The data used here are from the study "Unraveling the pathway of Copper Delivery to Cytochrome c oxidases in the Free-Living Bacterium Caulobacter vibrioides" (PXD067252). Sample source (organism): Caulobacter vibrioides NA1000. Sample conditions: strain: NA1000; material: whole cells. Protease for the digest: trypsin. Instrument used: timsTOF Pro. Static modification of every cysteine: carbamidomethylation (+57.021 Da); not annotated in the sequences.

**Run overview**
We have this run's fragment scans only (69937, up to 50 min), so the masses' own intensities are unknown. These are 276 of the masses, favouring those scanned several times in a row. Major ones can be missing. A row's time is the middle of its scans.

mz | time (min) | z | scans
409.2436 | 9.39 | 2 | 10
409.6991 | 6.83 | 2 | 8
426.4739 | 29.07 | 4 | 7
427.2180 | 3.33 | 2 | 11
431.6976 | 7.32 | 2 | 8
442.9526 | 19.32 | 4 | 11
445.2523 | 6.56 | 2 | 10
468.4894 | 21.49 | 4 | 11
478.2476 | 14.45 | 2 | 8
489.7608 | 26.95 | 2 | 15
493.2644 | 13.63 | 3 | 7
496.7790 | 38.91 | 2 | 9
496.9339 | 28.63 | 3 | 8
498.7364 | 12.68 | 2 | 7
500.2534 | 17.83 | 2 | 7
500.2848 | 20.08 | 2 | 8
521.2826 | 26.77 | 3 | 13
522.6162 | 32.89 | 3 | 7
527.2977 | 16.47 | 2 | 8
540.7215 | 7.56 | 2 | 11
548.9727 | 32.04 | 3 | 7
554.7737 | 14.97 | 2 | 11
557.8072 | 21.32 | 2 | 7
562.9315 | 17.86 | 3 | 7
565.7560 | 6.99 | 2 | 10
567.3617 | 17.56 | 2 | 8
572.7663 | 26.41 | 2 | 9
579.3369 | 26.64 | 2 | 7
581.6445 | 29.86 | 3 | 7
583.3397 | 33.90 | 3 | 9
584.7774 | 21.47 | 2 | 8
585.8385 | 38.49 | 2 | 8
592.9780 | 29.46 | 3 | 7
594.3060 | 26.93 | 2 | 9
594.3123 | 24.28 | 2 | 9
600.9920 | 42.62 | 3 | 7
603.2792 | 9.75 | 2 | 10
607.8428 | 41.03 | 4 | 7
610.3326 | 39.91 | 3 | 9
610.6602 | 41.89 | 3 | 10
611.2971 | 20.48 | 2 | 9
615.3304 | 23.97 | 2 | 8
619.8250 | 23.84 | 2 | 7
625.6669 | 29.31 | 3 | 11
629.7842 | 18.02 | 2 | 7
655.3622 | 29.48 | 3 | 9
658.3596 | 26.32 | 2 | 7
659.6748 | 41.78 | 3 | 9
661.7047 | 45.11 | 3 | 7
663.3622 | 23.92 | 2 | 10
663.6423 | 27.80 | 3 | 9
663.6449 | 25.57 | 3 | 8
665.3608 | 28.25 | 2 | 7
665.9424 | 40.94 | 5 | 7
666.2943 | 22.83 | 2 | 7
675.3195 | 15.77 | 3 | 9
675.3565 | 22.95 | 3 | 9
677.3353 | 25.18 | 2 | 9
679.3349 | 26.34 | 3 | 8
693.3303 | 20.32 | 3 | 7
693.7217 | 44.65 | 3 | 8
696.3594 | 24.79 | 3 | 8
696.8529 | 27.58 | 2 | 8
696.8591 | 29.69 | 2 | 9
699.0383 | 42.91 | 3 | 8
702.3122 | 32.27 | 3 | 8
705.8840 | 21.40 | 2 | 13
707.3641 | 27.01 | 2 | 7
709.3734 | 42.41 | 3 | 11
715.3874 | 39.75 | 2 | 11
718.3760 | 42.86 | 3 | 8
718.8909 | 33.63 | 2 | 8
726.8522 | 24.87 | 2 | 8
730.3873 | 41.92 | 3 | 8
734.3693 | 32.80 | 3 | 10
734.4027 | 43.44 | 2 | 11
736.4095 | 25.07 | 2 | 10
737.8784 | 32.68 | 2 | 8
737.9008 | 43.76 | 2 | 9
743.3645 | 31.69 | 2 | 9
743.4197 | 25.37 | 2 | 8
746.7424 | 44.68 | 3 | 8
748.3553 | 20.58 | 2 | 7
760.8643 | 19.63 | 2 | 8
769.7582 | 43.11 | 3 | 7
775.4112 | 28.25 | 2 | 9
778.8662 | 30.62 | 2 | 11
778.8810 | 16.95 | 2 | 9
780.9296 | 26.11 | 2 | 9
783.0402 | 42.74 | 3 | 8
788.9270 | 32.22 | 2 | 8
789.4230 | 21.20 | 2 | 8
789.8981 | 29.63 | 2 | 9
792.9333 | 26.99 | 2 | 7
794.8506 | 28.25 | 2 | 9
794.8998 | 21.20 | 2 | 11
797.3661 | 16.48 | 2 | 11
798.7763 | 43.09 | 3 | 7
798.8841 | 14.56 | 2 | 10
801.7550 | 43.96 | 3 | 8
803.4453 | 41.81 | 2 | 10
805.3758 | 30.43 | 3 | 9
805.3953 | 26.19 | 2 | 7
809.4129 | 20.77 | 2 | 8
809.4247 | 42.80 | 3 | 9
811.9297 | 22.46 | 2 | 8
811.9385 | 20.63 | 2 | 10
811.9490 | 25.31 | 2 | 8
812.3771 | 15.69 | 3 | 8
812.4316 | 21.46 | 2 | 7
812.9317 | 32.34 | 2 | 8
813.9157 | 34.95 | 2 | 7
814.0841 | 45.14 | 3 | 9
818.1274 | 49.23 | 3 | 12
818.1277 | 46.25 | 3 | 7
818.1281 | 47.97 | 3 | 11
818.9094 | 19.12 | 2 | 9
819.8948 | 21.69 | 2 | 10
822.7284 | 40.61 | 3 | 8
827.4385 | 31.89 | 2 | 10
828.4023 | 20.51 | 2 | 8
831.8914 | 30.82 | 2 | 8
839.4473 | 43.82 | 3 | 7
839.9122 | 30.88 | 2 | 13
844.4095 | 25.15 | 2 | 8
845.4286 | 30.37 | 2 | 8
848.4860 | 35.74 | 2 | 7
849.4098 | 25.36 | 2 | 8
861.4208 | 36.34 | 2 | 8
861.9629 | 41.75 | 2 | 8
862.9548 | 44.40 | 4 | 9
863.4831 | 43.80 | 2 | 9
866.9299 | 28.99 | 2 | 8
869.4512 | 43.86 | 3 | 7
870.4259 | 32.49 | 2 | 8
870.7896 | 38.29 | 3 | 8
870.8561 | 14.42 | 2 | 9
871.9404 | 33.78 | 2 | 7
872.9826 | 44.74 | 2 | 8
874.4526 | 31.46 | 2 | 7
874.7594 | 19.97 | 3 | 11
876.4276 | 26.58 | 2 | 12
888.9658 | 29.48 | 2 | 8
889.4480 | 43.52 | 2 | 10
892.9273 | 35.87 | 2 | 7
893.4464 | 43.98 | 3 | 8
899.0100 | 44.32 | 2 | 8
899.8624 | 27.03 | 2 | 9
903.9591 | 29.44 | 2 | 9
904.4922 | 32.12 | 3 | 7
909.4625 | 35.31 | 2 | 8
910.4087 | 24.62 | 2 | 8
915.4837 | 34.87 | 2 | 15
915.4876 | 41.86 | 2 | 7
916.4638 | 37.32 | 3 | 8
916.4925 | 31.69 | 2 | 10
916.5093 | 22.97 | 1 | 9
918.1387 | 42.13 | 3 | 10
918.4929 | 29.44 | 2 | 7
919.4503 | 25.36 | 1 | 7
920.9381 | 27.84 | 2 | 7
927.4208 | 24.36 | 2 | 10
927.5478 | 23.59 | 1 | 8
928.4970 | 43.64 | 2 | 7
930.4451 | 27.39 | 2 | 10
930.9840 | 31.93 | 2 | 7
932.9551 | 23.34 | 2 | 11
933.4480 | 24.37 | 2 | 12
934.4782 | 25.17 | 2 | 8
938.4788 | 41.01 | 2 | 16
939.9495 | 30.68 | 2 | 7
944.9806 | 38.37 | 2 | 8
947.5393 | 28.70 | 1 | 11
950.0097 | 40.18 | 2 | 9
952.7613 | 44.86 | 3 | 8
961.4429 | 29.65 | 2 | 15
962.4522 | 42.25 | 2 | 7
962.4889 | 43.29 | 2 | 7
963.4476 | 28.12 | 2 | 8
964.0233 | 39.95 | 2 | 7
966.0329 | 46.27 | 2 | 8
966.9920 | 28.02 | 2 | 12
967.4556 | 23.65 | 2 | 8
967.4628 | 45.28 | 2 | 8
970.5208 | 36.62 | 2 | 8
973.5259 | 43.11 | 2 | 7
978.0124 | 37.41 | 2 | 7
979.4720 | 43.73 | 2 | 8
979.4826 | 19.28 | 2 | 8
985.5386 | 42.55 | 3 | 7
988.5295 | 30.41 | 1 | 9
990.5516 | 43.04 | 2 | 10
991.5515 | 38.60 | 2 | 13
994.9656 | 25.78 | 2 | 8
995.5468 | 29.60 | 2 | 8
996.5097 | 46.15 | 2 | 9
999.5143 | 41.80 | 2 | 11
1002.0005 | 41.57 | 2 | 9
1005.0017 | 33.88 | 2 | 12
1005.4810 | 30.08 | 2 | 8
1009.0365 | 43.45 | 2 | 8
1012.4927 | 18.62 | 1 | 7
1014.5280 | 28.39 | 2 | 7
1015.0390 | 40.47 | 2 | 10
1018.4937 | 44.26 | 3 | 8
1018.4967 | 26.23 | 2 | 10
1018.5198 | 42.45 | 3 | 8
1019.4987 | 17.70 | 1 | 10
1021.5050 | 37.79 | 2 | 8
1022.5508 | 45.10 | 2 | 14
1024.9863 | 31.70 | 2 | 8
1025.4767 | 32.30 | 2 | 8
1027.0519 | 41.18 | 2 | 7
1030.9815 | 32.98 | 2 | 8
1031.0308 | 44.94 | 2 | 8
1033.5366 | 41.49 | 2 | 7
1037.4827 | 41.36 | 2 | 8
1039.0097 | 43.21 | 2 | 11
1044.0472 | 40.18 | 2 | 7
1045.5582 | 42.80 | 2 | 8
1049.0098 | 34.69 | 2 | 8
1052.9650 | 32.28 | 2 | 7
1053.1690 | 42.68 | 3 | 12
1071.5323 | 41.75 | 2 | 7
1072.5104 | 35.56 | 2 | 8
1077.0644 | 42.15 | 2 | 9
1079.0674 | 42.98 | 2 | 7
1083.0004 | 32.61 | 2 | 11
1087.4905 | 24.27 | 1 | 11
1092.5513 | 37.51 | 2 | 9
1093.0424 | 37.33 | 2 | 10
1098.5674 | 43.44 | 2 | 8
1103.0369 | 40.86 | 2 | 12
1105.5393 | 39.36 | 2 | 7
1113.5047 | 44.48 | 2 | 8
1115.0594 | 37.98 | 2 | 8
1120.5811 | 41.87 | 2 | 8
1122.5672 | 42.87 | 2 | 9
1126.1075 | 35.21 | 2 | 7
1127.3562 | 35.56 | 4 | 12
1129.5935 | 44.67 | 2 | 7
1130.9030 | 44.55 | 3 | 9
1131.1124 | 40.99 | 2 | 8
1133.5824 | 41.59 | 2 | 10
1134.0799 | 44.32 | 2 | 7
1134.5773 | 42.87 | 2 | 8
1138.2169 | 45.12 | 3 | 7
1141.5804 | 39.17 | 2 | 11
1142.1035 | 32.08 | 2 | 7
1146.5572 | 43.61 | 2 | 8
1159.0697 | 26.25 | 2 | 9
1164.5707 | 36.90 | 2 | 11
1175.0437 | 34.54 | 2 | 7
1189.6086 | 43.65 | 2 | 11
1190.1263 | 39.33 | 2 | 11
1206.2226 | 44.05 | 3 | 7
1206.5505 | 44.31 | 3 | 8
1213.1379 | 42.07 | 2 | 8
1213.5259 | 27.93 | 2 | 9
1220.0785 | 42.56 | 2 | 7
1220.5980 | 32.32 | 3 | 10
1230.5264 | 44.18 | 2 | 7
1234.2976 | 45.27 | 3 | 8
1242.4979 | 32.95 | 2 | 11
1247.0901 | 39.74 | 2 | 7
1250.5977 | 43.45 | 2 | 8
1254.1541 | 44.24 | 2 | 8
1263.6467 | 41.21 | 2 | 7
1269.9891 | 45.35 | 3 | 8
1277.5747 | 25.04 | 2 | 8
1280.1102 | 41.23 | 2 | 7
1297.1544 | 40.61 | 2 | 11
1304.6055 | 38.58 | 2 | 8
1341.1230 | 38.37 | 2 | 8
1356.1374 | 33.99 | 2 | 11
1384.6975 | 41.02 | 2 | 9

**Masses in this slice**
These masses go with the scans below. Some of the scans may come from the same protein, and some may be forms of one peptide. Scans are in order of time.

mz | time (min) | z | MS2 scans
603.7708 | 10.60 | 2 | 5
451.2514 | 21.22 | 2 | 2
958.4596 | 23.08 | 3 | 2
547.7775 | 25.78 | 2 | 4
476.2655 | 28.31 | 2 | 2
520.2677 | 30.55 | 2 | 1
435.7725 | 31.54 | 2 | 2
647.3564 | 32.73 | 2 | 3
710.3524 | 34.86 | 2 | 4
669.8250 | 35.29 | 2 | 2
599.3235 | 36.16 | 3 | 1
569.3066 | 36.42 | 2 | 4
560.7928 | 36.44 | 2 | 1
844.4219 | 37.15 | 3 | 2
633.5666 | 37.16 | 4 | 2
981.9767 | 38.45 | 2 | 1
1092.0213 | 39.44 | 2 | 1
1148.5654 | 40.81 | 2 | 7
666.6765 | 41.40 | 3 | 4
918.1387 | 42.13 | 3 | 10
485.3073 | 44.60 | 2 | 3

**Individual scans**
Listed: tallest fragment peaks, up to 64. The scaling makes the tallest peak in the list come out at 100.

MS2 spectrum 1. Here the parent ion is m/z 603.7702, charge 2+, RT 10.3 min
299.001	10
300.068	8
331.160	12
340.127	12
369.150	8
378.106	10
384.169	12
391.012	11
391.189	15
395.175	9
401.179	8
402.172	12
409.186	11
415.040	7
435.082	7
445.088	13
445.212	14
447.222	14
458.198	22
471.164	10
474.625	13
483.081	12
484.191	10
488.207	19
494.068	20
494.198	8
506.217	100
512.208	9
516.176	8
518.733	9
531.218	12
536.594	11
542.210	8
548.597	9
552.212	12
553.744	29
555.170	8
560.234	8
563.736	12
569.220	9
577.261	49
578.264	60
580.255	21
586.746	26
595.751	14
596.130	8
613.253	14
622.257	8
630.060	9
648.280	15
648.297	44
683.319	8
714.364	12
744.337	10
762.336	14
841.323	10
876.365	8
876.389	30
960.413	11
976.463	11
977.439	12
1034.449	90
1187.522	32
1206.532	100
Candidate sequences:
- TAGTNNAAN[Deamidated]TDR	confident, 98%
Protein: TonB-dependent outer membrane channel HutA (hutA, A0A0H3CA06)
Explained peaks:
| m/z | ion |
|---|---|
| 391.19 | y3 |
| 506.22 | y4 |
| 577.26 | y5 |
| 648.30 | y6 |
| 762.34 | y7 |
| 876.39 | y8 |
| 977.44 | y9 |
| 1034.45 | y10 |
| 331.16 | b4 |
| 445.21 | b5 |
| 488.21 | y4-H2O |
| 560.23 | y5-NH3 |
| 744.34 | y7-H2O |
| 960.41 | y9-NH3 |
| 542.21 | b6-NH3 |
| 613.25 | b7-NH3 |
| 683.32 | b8-H2O |
| 1206.53 | precursor |
| 401.18 | int. TNNA |

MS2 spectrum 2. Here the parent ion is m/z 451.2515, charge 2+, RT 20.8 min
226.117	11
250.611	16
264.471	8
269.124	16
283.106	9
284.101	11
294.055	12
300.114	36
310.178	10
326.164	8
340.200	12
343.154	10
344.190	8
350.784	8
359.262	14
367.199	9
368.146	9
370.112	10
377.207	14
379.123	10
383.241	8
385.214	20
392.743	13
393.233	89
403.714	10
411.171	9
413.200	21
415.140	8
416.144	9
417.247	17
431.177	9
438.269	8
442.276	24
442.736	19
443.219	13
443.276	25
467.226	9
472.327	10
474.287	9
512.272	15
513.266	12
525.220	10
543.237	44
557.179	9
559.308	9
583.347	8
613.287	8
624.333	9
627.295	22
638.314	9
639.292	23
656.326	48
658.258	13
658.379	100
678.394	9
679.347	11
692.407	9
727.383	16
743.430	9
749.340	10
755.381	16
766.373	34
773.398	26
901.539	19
Candidate sequences:
- KDPSDIVK	confident, 99%
Protein: TonB-dependent outer membrane channel HutA (hutA, A0A0H3CA06)
Explained peaks:
| m/z | ion |
|---|---|
| 359.26 | y3 |
| 474.29 | y4 |
| 658.38 | y6 |
| 773.40 | y7 |
| 543.24 | b5 |
| 656.33 | b6 |
| 755.38 | b7 |
| 226.12 | b2-H2O |
| 525.22 | b5-H2O |
| 638.31 | b6-H2O |
| 639.29 | b6-NH3 |
| 442.74 | precursor-NH3^2 |
| 413.20 | int. PSDI |
| 415.14 | int. DPSD |

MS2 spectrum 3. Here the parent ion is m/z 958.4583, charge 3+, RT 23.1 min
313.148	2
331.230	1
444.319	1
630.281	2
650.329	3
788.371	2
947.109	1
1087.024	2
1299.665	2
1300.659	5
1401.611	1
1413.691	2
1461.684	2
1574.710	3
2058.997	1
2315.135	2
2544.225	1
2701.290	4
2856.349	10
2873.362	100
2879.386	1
Candidate sequences:
- TAGTNNAANTDRTTANPEDNQSNAILAK	probable, 90%
Protein: TonB-dependent outer membrane channel HutA (hutA, A0A0H3CA06)
Explained peaks:
| m/z | ion |
|---|---|
| 331.23 | y3 |
| 444.32 | y4 |
| 650.33 | y12^2 |
| 1413.69 | y13 |
| 2059.00 | y19 |
| 1087.02 | y20^2 |
| 2315.14 | y22 |
| 2701.29 | y26 |
| 630.28 | b7 |
| 1574.71 | b16 |
| 313.15 | b4-H2O |
| 2873.36 | precursor |

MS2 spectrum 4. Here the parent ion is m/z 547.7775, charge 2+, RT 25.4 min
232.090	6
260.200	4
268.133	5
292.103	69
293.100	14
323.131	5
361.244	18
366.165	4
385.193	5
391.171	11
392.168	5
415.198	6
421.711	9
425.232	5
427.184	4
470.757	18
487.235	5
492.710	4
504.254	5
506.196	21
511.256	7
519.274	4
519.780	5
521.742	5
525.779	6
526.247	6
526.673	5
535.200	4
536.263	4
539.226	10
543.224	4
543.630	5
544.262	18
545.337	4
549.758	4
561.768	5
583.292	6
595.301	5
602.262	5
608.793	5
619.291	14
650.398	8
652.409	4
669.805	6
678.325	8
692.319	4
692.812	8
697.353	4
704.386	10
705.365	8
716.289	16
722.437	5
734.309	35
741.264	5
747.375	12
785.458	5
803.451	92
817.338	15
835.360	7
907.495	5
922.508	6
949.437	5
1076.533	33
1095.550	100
Candidate sequences:
- GD[Dehydrated]HVDLDTLK	probable, 90%
Protein: TonB-dependent outer membrane channel HutA (hutA, A0A0H3CA06)
Explained peaks:
| m/z | ion |
|---|---|
| 260.20 | y2 |
| 361.24 | y3 |
| 704.39 | y6 |
| 803.45 | y7 |
| 470.76 | y8^2 |
| 519.27 | y9^2 |
| 292.10 | b3 |
| 391.17 | b4 |
| 506.20 | b5 |
| 619.29 | b6 |
| 734.31 | b7 |
| 835.36 | b8 |
| 922.51 | y8-H2O |
| 716.29 | b7-H2O |
| 817.34 | b8-H2O |
| 519.78 | y9^2+i |

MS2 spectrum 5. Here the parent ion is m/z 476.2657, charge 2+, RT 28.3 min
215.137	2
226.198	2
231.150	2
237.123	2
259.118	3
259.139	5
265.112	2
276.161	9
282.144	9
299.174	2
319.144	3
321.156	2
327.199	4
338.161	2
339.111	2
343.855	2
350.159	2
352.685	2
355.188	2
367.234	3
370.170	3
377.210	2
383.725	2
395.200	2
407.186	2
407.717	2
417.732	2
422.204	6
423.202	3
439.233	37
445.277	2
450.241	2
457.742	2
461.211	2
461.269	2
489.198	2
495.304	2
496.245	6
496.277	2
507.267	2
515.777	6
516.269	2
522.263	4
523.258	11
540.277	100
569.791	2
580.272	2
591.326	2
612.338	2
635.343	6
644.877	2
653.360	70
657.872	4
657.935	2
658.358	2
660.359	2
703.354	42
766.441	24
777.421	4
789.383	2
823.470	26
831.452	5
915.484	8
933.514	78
Candidate sequences:
- QGLLTYTR	confident, 99%
Protein: TonB-dependent outer membrane channel HutA (hutA, A0A0H3CA06)
Explained peaks:
| m/z | ion |
|---|---|
| 439.23 | y3 |
| 540.28 | y4 |
| 653.36 | y5 |
| 766.44 | y6 |
| 383.73 | y6^2 |
| 823.47 | y7 |
| 299.17 | b3 |
| 777.42 | b7 |
| 259.14 | y2-NH3 |
| 422.20 | y3-NH3 |
| 522.26 | y4-H2O |
| 523.26 | y4-NH3 |
| 635.34 | y5-H2O |
| 282.14 | b3-NH3 |
| 496.28 | b5-NH3 |
| 658.36 | b6-H2O |
| 215.14 | int. LT |

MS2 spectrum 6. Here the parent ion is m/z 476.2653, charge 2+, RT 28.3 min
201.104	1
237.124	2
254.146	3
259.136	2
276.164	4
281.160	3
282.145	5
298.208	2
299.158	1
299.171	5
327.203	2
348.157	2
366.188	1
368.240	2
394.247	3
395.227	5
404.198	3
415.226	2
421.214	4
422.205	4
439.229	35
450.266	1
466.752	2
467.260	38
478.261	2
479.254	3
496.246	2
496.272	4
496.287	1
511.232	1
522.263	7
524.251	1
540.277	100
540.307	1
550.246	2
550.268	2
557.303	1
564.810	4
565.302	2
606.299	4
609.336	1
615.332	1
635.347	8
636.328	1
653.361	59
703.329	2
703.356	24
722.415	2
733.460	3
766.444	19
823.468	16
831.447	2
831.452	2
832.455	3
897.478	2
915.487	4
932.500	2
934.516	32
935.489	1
The same precursor as scan 5 and at about the same time. The peaks in common include that scan's b3, y3, y4, y5, y6 and y7.
Candidate sequences:
- QGLLTYTR	confident, 99%
Protein: TonB-dependent outer membrane channel HutA (hutA, A0A0H3CA06)
Explained peaks:
| m/z | ion |
|---|---|
| 276.16 | y2 |
| 439.23 | y3 |
| 540.28 | y4 |
| 653.36 | y5 |
| 766.44 | y6 |
| 823.47 | y7 |
| 299.17 | b3 |
| 422.21 | y3-NH3 |
| 522.26 | y4-H2O |
| 635.35 | y5-H2O |
| 636.33 | y5-NH3 |
| 281.16 | b3-H2O |
| 282.15 | b3-NH3 |
| 394.25 | b4-H2O |
| 395.23 | b4-NH3 |
| 496.27 | b5-NH3 |
| 467.26 | precursor-H2O^2 |

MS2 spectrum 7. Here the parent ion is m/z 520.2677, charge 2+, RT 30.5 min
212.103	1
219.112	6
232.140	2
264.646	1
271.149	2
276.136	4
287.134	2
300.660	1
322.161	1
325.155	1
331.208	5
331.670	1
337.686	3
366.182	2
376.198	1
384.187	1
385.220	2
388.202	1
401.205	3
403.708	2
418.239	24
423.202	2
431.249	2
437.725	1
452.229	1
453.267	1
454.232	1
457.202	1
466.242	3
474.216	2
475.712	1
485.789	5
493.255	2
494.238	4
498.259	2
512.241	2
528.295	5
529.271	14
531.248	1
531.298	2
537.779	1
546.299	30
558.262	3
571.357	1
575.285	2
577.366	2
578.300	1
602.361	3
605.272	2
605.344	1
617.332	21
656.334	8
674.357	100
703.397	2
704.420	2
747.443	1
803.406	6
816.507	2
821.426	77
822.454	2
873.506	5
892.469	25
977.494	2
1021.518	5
Candidate sequences:
- FAFGAQSVGR	confident, 99%
Protein: TonB-dependent outer membrane channel HutA (hutA, A0A0H3CA06)
Explained peaks:
| m/z | ion |
|---|---|
| 232.14 | y2 |
| 331.21 | y3 |
| 418.24 | y4 |
| 546.30 | y5 |
| 617.33 | y6 |
| 674.36 | y7 |
| 337.69 | y7^2 |
| 821.43 | y8 |
| 892.47 | y9 |
| 219.11 | b2 |
| 366.18 | b3 |
| 423.20 | b4 |
| 494.24 | b5 |
| 528.30 | y5-H2O |
| 529.27 | y5-NH3 |
| 264.65 | y5-H2O^2 |
| 300.66 | y6-NH3^2 |
| 803.41 | y8-H2O |
| 437.73 | y9-H2O^2 |
| 605.27 | b6-NH3 |
| 466.24 | a5 |
| 276.14 | int. AFG |
| 287.13 | int. AQS |

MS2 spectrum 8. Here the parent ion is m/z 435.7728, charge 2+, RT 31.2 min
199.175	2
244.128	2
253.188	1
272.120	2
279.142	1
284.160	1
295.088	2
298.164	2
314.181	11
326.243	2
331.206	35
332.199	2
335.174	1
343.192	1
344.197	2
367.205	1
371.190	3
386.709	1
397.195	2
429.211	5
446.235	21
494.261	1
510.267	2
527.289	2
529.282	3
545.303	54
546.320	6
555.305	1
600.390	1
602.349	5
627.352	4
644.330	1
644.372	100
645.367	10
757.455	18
Candidate sequences:
- LIVVDGVR	confident, 99%
Protein: TonB-dependent outer membrane channel HutA (hutA, A0A0H3CA06)
Explained peaks:
| m/z | ion |
|---|---|
| 331.21 | y3 |
| 446.24 | y4 |
| 545.30 | y5 |
| 644.37 | y6 |
| 757.46 | y7 |
| 326.24 | b3 |
| 314.18 | y3-NH3 |
| 429.21 | y4-NH3 |
| 527.29 | y5-H2O |
| 371.19 | int. VVDG |

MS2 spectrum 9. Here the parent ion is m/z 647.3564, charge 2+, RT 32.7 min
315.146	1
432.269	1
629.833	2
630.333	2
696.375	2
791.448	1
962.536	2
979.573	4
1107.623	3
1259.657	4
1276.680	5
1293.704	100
Candidate sequences:
- WQGLLTYTRR	probable, 90%
Protein: TonB-dependent outer membrane channel HutA (hutA, A0A0H3CA06)
Explained peaks:
| m/z | ion |
|---|---|
| 432.27 | y3 |
| 696.38 | y5 |
| 979.57 | y8 |
| 1107.62 | y9 |
| 315.15 | b2 |
| 791.45 | y6-H2O |
| 962.54 | y8-NH3 |
| 1293.70 | precursor |

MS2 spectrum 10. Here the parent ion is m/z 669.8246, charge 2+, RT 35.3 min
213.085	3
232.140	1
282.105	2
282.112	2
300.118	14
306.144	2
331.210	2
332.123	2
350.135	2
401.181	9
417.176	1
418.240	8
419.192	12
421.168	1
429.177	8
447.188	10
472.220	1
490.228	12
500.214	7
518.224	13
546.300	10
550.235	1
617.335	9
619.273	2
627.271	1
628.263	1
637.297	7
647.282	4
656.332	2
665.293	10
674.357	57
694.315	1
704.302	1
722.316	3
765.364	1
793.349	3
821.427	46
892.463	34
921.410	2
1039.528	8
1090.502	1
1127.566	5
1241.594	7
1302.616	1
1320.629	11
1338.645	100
Compared with scan 7, this peptide measures about 299.11 Da heavier. The peaks in common include that scan's y2, y3, y4, y5, y6, y7, y8 and y9. Moved by the same mass: that scan's b2 to 518.22 (b5 here), b3 to 665.29 (b6 here), b4 to 722.32 (b7 here), b5 to 793.35 (b8 here).
Candidate sequences:
- PDSFAFGAQSVGR	confident, 99%
Protein: TonB-dependent outer membrane channel HutA (hutA, A0A0H3CA06)
Explained peaks:
| m/z | ion |
|---|---|
| 232.14 | y2 |
| 331.21 | y3 |
| 418.24 | y4 |
| 546.30 | y5 |
| 617.34 | y6 |
| 674.36 | y7 |
| 821.43 | y8 |
| 892.46 | y9 |
| 1039.53 | y10 |
| 1241.59 | y12 |
| 213.09 | b2 |
| 300.12 | b3 |
| 447.19 | b4 |
| 518.22 | b5 |
| 665.29 | b6 |
| 722.32 | b7 |
| 793.35 | b8 |
| 921.41 | b9 |
| 282.11 | b3-H2O |
| 429.18 | b4-H2O |
| 500.21 | b5-H2O |
| 647.28 | b6-H2O |
| 704.30 | b7-H2O |
| 419.19 | a4 |
| 490.23 | a5 |
| 637.30 | a6 |
| 694.32 | a7 |
| 1338.65 | precursor |
| 306.14 | int. SFA |
| 332.12 | int. DSF-H2O |
| 350.14 | int. DSF |
| 421.17 | int. DSFA |

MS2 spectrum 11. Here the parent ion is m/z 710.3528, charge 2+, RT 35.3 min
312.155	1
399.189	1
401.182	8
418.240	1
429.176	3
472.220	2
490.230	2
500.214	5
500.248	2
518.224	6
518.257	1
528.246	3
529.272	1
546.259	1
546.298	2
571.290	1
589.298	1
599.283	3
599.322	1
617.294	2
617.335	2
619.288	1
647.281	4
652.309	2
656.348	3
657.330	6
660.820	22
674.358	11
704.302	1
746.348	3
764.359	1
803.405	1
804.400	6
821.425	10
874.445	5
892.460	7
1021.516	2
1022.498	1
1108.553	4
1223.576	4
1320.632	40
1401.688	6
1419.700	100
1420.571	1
Candidate sequences: unknown

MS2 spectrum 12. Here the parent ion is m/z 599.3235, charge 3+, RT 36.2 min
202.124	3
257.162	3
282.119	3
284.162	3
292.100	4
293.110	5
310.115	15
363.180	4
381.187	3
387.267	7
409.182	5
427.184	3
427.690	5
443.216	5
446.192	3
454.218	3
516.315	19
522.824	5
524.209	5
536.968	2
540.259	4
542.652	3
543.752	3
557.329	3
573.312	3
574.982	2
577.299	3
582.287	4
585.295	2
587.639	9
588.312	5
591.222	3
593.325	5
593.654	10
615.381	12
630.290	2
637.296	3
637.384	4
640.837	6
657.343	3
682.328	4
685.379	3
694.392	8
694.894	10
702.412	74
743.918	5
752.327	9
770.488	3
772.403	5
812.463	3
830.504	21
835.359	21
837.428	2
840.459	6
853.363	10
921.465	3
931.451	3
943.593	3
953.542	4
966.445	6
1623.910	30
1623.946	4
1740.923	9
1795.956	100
Candidate sequences:
- GDHVDLDTLKSVEIVR	confident, 99%
Protein: TonB-dependent outer membrane channel HutA (hutA, A0A0H3CA06)
Explained peaks:
| m/z | ion |
|---|---|
| 387.27 | y3 |
| 516.32 | y4 |
| 615.38 | y5 |
| 702.41 | y6 |
| 830.50 | y7 |
| 943.59 | y8 |
| 522.82 | y9^2 |
| 694.39 | y12^2 |
| 743.92 | y13^2 |
| 1623.91 | y14 |
| 812.46 | y14^2 |
| 310.12 | b3 |
| 409.18 | b4 |
| 524.21 | b5 |
| 637.30 | b6 |
| 752.33 | b7 |
| 853.36 | b8 |
| 427.18 | b8^2 |
| 966.45 | b9 |
| 640.84 | b12^2 |
| 257.16 | y2-NH3 |
| 685.38 | y6-NH3 |
| 292.10 | b3-H2O |
| 835.36 | b8-H2O |
| 582.29 | b11-H2O^2 |
| 282.12 | a3 |
| 381.19 | a4 |
| 593.33 | precursor-H2O^3 |
| 593.65 | precursor-NH3^3 |
| 1795.96 | precursor |
| 443.22 | int. VDLD |
| 694.89 | y12^2+i |

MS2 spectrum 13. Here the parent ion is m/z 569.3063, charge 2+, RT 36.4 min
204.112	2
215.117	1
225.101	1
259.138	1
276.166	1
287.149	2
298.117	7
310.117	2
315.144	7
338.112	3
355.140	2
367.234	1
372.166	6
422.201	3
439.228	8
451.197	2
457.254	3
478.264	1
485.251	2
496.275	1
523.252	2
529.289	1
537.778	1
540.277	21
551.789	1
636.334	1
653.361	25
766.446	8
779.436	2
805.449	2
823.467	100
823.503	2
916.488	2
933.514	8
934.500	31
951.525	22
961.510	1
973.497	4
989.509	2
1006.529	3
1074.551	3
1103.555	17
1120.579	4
Compared with scan 9, the neutral mass is about 156.10 Da lighter. Recurring here: scan 9's b2. Shifted by that mass: scan 9's y3 to 276.17 (y2 here), y5 to 540.28 (y4 here), y8 to 823.47 (y7 here), y9 to 951.53 (y8 here).
Candidate sequences:
- WQGLLTYTR	confident, 99%
Protein: TonB-dependent outer membrane channel HutA (hutA, A0A0H3CA06)
Explained peaks:
| m/z | ion |
|---|---|
| 276.17 | y2 |
| 439.23 | y3 |
| 540.28 | y4 |
| 653.36 | y5 |
| 766.45 | y6 |
| 823.47 | y7 |
| 951.53 | y8 |
| 315.14 | b2 |
| 372.17 | b3 |
| 485.25 | b4 |
| 259.14 | y2-NH3 |
| 422.20 | y3-NH3 |
| 523.25 | y4-NH3 |
| 636.33 | y5-NH3 |
| 805.45 | y7-H2O |
| 933.51 | y8-H2O |
| 934.50 | y8-NH3 |
| 298.12 | b2-NH3 |
| 355.14 | b3-NH3 |
| 287.15 | a2 |
| 457.25 | a4 |

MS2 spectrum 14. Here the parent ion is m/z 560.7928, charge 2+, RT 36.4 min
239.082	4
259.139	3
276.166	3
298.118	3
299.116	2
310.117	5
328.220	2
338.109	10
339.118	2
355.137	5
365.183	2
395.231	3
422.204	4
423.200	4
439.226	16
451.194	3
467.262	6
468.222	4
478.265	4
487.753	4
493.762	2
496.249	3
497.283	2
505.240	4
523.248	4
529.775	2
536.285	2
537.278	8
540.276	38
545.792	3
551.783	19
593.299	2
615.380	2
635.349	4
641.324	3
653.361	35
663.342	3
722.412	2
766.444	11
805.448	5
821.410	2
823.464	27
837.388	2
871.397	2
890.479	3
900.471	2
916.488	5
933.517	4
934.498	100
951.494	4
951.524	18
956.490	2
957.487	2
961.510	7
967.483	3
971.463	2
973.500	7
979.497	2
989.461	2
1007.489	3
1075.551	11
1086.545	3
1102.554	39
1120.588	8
Compared with scan 13, the neutral mass is about 17.03 Da lighter. Recurring here: that scan's y2, y3, y4, y5, y6 and y7. Moved by the same mass: that scan's b2 to 298.12, b3 to 355.14, b4 to 468.22, y8 to 934.50.
Candidate sequences:
- WQ[Ammonia-loss]GLLTYTR	possible, 50%
- other	possible, 50%
Protein: TonB-dependent outer membrane channel HutA (hutA, A0A0H3CA06), if the peptide is right
Explained peaks:
| m/z | ion |
|---|---|
| 276.17 | y2 |
| 439.23 | y3 |
| 540.28 | y4 |
| 653.36 | y5 |
| 766.44 | y6 |
| 823.46 | y7 |
| 934.50 | y8 |
| 298.12 | b2 |
| 355.14 | b3 |
| 468.22 | b4 |
| 259.14 | y2-NH3 |
| 422.20 | y3-NH3 |
| 523.25 | y4-NH3 |
| 635.35 | y5-H2O |
| 805.45 | y7-H2O |
| 916.49 | y8-H2O |
| 338.11 | b3-NH3 |
| 451.19 | b4-NH3 |
| 551.78 | precursor-H2O^2 |
| 328.22 | int. LLT |
| 395.23 | int. Q[Ammonia-loss]GLL |

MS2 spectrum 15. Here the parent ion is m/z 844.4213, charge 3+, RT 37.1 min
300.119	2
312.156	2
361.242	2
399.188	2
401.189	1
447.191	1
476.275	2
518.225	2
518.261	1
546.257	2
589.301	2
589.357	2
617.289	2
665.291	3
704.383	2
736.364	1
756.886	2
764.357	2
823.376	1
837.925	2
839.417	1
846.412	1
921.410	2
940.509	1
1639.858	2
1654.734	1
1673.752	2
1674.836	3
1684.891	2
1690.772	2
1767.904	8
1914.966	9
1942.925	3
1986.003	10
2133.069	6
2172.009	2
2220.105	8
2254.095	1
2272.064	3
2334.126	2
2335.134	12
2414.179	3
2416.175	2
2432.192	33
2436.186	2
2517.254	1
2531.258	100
Against scan 4, the neutral mass is about 1436.70 Da heavier. The peaks in common include that scan's y3 and y6. Shifted by that mass: that scan's b5 to 1942.93 (b19 here), b8 to 2272.06 (b22 here).
Candidate sequences:
- VPDSFAFGAQSVGRGDHVDLDTLK	confident, 99%
Protein: TonB-dependent outer membrane channel HutA (hutA, A0A0H3CA06)
Explained peaks:
| m/z | ion |
|---|---|
| 361.24 | y3 |
| 476.28 | y4 |
| 589.36 | y5 |
| 704.38 | y6 |
| 940.51 | y8 |
| 1639.86 | y15 |
| 1767.90 | y17 |
| 1914.97 | y18 |
| 1986.00 | y19 |
| 2133.07 | y20 |
| 2220.11 | y21 |
| 2335.13 | y22 |
| 2432.19 | y23 |
| 312.16 | b3 |
| 399.19 | b4 |
| 546.26 | b5 |
| 617.29 | b6 |
| 764.36 | b7 |
| 1942.93 | b19 |
| 2272.06 | b22 |
| 2414.18 | y23-H2O |
| 518.26 | a5 |
| 589.30 | a6 |
| 736.36 | a7 |
| 2531.26 | precursor |
| 300.12 | int. PDS |
| 447.19 | int. PDSF |
| 518.23 | int. PDSFA |
| 665.29 | int. PDSFAF |

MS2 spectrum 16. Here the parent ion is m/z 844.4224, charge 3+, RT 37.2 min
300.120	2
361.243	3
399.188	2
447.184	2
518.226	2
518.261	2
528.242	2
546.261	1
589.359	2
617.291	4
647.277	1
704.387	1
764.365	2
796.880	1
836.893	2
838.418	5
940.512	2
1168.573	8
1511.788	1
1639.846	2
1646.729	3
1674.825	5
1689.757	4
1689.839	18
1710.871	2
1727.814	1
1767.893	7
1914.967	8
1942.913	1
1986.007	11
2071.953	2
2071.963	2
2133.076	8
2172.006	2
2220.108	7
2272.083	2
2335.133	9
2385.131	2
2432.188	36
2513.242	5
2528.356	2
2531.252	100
The same precursor as scan 15 and at about the same time. Shared peaks include that scan's y15, y17, y18, y19, y20, y21, y22 and y23.
Candidate sequences:
- VPDSFAFGAQSVGRGDHVDLDTLK	confident, 99%
Protein: TonB-dependent outer membrane channel HutA (hutA, A0A0H3CA06)
Explained peaks:
| m/z | ion |
|---|---|
| 361.24 | y3 |
| 589.36 | y5 |
| 704.39 | y6 |
| 940.51 | y8 |
| 1511.79 | y14 |
| 1639.85 | y15 |
| 1710.87 | y16 |
| 1767.89 | y17 |
| 1914.97 | y18 |
| 1986.01 | y19 |
| 2133.08 | y20 |
| 2220.11 | y21 |
| 2335.13 | y22 |
| 2432.19 | y23 |
| 399.19 | b4 |
| 546.26 | b5 |
| 617.29 | b6 |
| 764.37 | b7 |
| 1942.91 | b19 |
| 2272.08 | b22 |
| 2385.13 | b23 |
| 528.24 | b5-H2O |
| 518.26 | a5 |
| 838.42 | precursor-H2O^3 |
| 2531.25 | precursor |
| 300.12 | int. PDS |
| 518.23 | int. PDSFA |

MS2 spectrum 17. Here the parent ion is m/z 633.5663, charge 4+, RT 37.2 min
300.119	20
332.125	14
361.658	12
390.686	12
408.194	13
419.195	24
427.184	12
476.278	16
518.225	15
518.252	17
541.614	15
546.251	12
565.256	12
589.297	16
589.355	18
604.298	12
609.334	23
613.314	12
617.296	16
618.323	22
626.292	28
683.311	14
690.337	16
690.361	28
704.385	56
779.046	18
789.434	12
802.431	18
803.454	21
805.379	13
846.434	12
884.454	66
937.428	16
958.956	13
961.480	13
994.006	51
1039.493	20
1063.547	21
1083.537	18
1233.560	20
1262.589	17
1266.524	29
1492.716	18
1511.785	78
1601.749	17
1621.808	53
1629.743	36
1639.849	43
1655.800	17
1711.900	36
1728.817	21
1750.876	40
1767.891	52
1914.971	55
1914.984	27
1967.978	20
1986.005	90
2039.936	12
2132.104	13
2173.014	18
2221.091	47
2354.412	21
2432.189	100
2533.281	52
The same neutral mass as scan 15, at another charge and at about the same time. Recurring here: that scan's y4, y5, y6, y15, y17, y18, y19 and y23.
Candidate sequences:
- VPDSFAFGAQSVGRGDHVDLDTLK	probable, 90%
Protein: TonB-dependent outer membrane channel HutA (hutA, A0A0H3CA06)
Explained peaks:
| m/z | ion |
|---|---|
| 476.28 | y4 |
| 589.36 | y5 |
| 704.39 | y6 |
| 803.45 | y7 |
| 1511.79 | y14 |
| 1639.85 | y15 |
| 1767.89 | y17 |
| 884.45 | y17^2 |
| 1914.97 | y18 |
| 1986.01 | y19 |
| 779.05 | y22^3 |
| 2432.19 | y23 |
| 546.25 | b5 |
| 617.30 | b6 |
| 1728.82 | b17 |
| 1750.88 | y17-NH3 |
| 1967.98 | y19-H2O |
| 589.30 | a6 |
| 300.12 | int. PDS |
| 518.23 | int. PDSFA |

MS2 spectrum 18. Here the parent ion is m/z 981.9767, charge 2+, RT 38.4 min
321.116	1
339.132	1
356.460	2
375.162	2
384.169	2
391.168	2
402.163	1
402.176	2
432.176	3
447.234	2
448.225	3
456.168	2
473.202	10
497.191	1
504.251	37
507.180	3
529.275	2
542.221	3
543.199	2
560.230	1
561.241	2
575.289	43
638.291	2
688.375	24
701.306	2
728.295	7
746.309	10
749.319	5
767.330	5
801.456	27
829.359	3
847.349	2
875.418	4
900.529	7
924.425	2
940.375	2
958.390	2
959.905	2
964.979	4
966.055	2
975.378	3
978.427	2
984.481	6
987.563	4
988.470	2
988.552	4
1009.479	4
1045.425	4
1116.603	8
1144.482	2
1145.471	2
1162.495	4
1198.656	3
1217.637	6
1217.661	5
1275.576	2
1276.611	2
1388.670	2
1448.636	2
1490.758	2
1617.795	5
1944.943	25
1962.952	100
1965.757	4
Candidate sequences:
- ASADQSWTESVLLAGQSGR	confident, 99%
Protein: TonB-dependent outer membrane channel HutA (hutA, A0A0H3CA06)
Explained peaks:
| m/z | ion |
|---|---|
| 447.23 | y4 |
| 504.25 | y5 |
| 575.29 | y6 |
| 688.38 | y7 |
| 801.46 | y8 |
| 900.53 | y9 |
| 987.56 | y10 |
| 1116.60 | y11 |
| 1217.64 | y12 |
| 1490.76 | y14 |
| 473.20 | b5 |
| 560.23 | b6 |
| 746.31 | b7 |
| 847.35 | b8 |
| 1162.50 | b11 |
| 1275.58 | b12 |
| 1388.67 | b13 |
| 456.17 | b5-NH3 |
| 542.22 | b6-H2O |
| 543.20 | b6-NH3 |
| 728.30 | b7-H2O |
| 829.36 | b8-H2O |
| 958.39 | b9-H2O |
| 1045.43 | b10-H2O |
| 1144.48 | b11-H2O |
| 1145.47 | b11-NH3 |
| 1962.95 | precursor |
| 384.17 | int. QSW-H2O |
| 402.16 | int. SADQ |
| 402.18 | int. QSW |

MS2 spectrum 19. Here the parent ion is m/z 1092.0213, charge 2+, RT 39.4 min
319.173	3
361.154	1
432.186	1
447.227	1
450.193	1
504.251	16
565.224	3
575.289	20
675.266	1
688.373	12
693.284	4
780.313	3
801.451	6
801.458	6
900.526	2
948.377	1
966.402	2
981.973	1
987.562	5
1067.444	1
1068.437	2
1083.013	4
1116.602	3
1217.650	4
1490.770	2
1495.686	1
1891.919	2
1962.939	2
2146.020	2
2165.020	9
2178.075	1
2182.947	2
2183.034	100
Against scan 18, this peptide measures about 220.09 Da heavier. The peaks in common include that scan's y6, y7, y8, y9, y10, y11, y12 and y14. Moved by the same mass: that scan's b5 to 693.28 (b7 here), b6 to 780.31 (b8 here), b7 to 966.40 (b9 here), b8 to 1067.44 (b10 here), b12 to 1495.69 (b14 here).
Candidate sequences:
- GYASADQSWTESVLLAGQSGR	confident, 99%
Protein: TonB-dependent outer membrane channel HutA (hutA, A0A0H3CA06)
Explained peaks:
| m/z | ion |
|---|---|
| 319.17 | y3 |
| 447.23 | y4 |
| 504.25 | y5 |
| 575.29 | y6 |
| 688.37 | y7 |
| 801.46 | y8 |
| 900.53 | y9 |
| 987.56 | y10 |
| 1116.60 | y11 |
| 1217.65 | y12 |
| 1490.77 | y14 |
| 1891.92 | y18 |
| 1962.94 | y19 |
| 981.97 | y19^2 |
| 450.19 | b5 |
| 565.22 | b6 |
| 693.28 | b7 |
| 780.31 | b8 |
| 966.40 | b9 |
| 1067.44 | b10 |
| 1495.69 | b14 |
| 361.15 | b4-H2O |
| 432.19 | b5-H2O |
| 675.27 | b7-H2O |
| 948.38 | b9-H2O |
| 1083.01 | precursor-H2O^2 |
| 2183.03 | precursor |

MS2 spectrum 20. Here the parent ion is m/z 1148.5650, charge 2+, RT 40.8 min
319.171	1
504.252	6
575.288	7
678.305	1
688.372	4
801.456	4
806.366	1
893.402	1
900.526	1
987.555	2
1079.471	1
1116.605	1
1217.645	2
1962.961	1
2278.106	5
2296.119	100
Relative to scan 19, the neutral mass is about 113.09 Da heavier. Recurring here: that scan's y6, y7, y8, y9, y10, y11, y12 and y19. Shifted by that mass: scan 19's b6 to 678.31 (b7 here), b7 to 806.37 (b8 here), b8 to 893.40 (b9 here), b9 to 1079.47 (b10 here).
Candidate sequences:
- IGYASADQSWTESVLLAGQSGR	confident, 99%
Protein: TonB-dependent outer membrane channel HutA (hutA, A0A0H3CA06)
Explained peaks:
| m/z | ion |
|---|---|
| 319.17 | y3 |
| 504.25 | y5 |
| 575.29 | y6 |
| 688.37 | y7 |
| 801.46 | y8 |
| 900.53 | y9 |
| 987.56 | y10 |
| 1116.61 | y11 |
| 1217.65 | y12 |
| 1962.96 | y19 |
| 678.31 | b7 |
| 806.37 | b8 |
| 893.40 | b9 |
| 1079.47 | b10 |
| 2296.12 | precursor |

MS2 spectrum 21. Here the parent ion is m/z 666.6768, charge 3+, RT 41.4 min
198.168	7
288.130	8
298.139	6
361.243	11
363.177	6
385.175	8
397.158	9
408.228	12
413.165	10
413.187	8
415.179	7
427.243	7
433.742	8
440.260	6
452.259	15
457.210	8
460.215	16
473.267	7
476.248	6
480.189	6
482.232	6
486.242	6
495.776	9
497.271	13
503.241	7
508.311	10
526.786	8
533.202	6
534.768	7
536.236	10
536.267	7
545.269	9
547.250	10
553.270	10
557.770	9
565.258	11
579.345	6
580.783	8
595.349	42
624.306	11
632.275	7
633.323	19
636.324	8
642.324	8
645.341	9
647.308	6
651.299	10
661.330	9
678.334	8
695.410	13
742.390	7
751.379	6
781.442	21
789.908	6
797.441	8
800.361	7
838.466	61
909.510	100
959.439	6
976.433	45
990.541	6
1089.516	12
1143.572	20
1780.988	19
Candidate sequences:
- GPASALYGSDGLAGSVSFITK	probable, 90%
Protein: TonB-dependent outer membrane channel HutA (hutA, A0A0H3CA06)
Explained peaks:
| m/z | ion |
|---|---|
| 361.24 | y3 |
| 508.31 | y4 |
| 595.35 | y5 |
| 781.44 | y7 |
| 838.47 | y8 |
| 751.38 | y15^2 |
| 497.27 | b6 |
| 976.43 | b11 |
| 1089.52 | b12 |
| 661.33 | y14-NH3^2 |
| 642.32 | b7-H2O |

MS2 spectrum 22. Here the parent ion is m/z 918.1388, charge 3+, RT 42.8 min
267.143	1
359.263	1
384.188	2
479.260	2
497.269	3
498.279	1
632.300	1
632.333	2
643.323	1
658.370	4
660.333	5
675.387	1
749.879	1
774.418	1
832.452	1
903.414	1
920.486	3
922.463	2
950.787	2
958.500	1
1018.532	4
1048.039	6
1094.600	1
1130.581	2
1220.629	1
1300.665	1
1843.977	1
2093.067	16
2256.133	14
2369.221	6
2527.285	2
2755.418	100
Candidate sequences:
- GPASALYGSDGLAGSVSFITKDPSDIVK	probable, 90%
Protein: TonB-dependent outer membrane channel HutA (hutA, A0A0H3CA06)
Explained peaks:
| m/z | ion |
|---|---|
| 359.26 | y3 |
| 658.37 | y6 |
| 832.45 | y16^2 |
| 1018.53 | y20^2 |
| 2093.07 | y21 |
| 2256.13 | y22 |
| 2369.22 | y23 |
| 1220.63 | y24^2 |
| 2527.29 | y25 |
| 384.19 | b5 |
| 497.27 | b6 |
| 660.33 | b7 |
| 1048.04 | b22^2 |
| 479.26 | b6-H2O |

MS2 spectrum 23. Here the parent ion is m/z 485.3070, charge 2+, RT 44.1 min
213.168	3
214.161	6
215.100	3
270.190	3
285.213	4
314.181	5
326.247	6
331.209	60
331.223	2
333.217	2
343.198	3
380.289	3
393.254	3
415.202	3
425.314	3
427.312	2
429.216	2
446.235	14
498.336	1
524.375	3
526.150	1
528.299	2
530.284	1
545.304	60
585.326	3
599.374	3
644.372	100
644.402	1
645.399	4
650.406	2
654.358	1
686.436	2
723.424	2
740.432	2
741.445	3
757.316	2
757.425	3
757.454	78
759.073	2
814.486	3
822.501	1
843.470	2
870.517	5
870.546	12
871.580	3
Relative to scan 8, the neutral mass is about 99.07 Da heavier. Shared peaks include that scan's y3, y4, y5, y6 and y7. Moved by the same mass: scan 8's b3 to 425.31 (b4 here).
Candidate sequences:
- VLIVVDGVR	confident, 99%
Protein: TonB-dependent outer membrane channel HutA (hutA, A0A0H3CA06)
Explained peaks:
| m/z | ion |
|---|---|
| 331.21 | y3 |
| 446.24 | y4 |
| 545.30 | y5 |
| 644.37 | y6 |
| 757.45 | y7 |
| 870.55 | y8 |
| 326.25 | b3 |
| 425.31 | b4 |
| 524.38 | b5 |
| 314.18 | y3-NH3 |
| 429.22 | y4-NH3 |
| 740.43 | y7-NH3 |
| 215.10 | int. VD |

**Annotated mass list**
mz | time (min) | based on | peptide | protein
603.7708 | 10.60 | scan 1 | TAGTNNAAN[Deamidated]TDR | hutA
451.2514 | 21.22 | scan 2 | KDPSDIVK | hutA
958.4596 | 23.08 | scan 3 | TAGTNNAANTDRTTANPEDNQSNAILAK | hutA
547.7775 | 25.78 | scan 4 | GD[Dehydrated]HVDLDTLK | hutA
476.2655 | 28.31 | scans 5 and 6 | QGLLTYTR | hutA
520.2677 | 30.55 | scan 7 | FAFGAQSVGR | hutA
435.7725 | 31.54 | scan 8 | LIVVDGVR | hutA
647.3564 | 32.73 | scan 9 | WQGLLTYTRR | hutA
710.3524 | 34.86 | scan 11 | unknown | -
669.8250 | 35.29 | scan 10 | PDSFAFGAQSVGR | hutA
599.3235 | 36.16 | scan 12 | GDHVDLDTLKSVEIVR | hutA
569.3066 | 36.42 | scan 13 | WQGLLTYTR | hutA
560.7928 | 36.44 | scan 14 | WQ[Ammonia-loss]GLLTYTR (uncertain) | hutA, if the peptide is right
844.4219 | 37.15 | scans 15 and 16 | VPDSFAFGAQSVGRGDHVDLDTLK | hutA
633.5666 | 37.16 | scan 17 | VPDSFAFGAQSVGRGDHVDLDTLK | hutA
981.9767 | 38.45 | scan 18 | ASADQSWTESVLLAGQSGR | hutA
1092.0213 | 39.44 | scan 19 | GYASADQSWTESVLLAGQSGR | hutA
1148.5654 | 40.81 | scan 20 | IGYASADQSWTESVLLAGQSGR | hutA
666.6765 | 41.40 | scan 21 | GPASALYGSDGLAGSVSFITK | hutA
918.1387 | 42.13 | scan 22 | GPASALYGSDGLAGSVSFITKDPSDIVK | hutA
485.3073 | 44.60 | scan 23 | VLIVVDGVR | hutA

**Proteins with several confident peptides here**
- Scans 1, 2, 3, 4, 5, 6, 7, 8, 9, 10, 12, 13, 15, 16, 17, 18, 19, 20, 21, 22 and 23: 18 peptides of TonB-dependent outer membrane channel HutA (hutA, A0A0H3CA06). These scans cover residues 117-183, 194-225 and 232-259 of its 733 residues. Scan 14 may belong here too.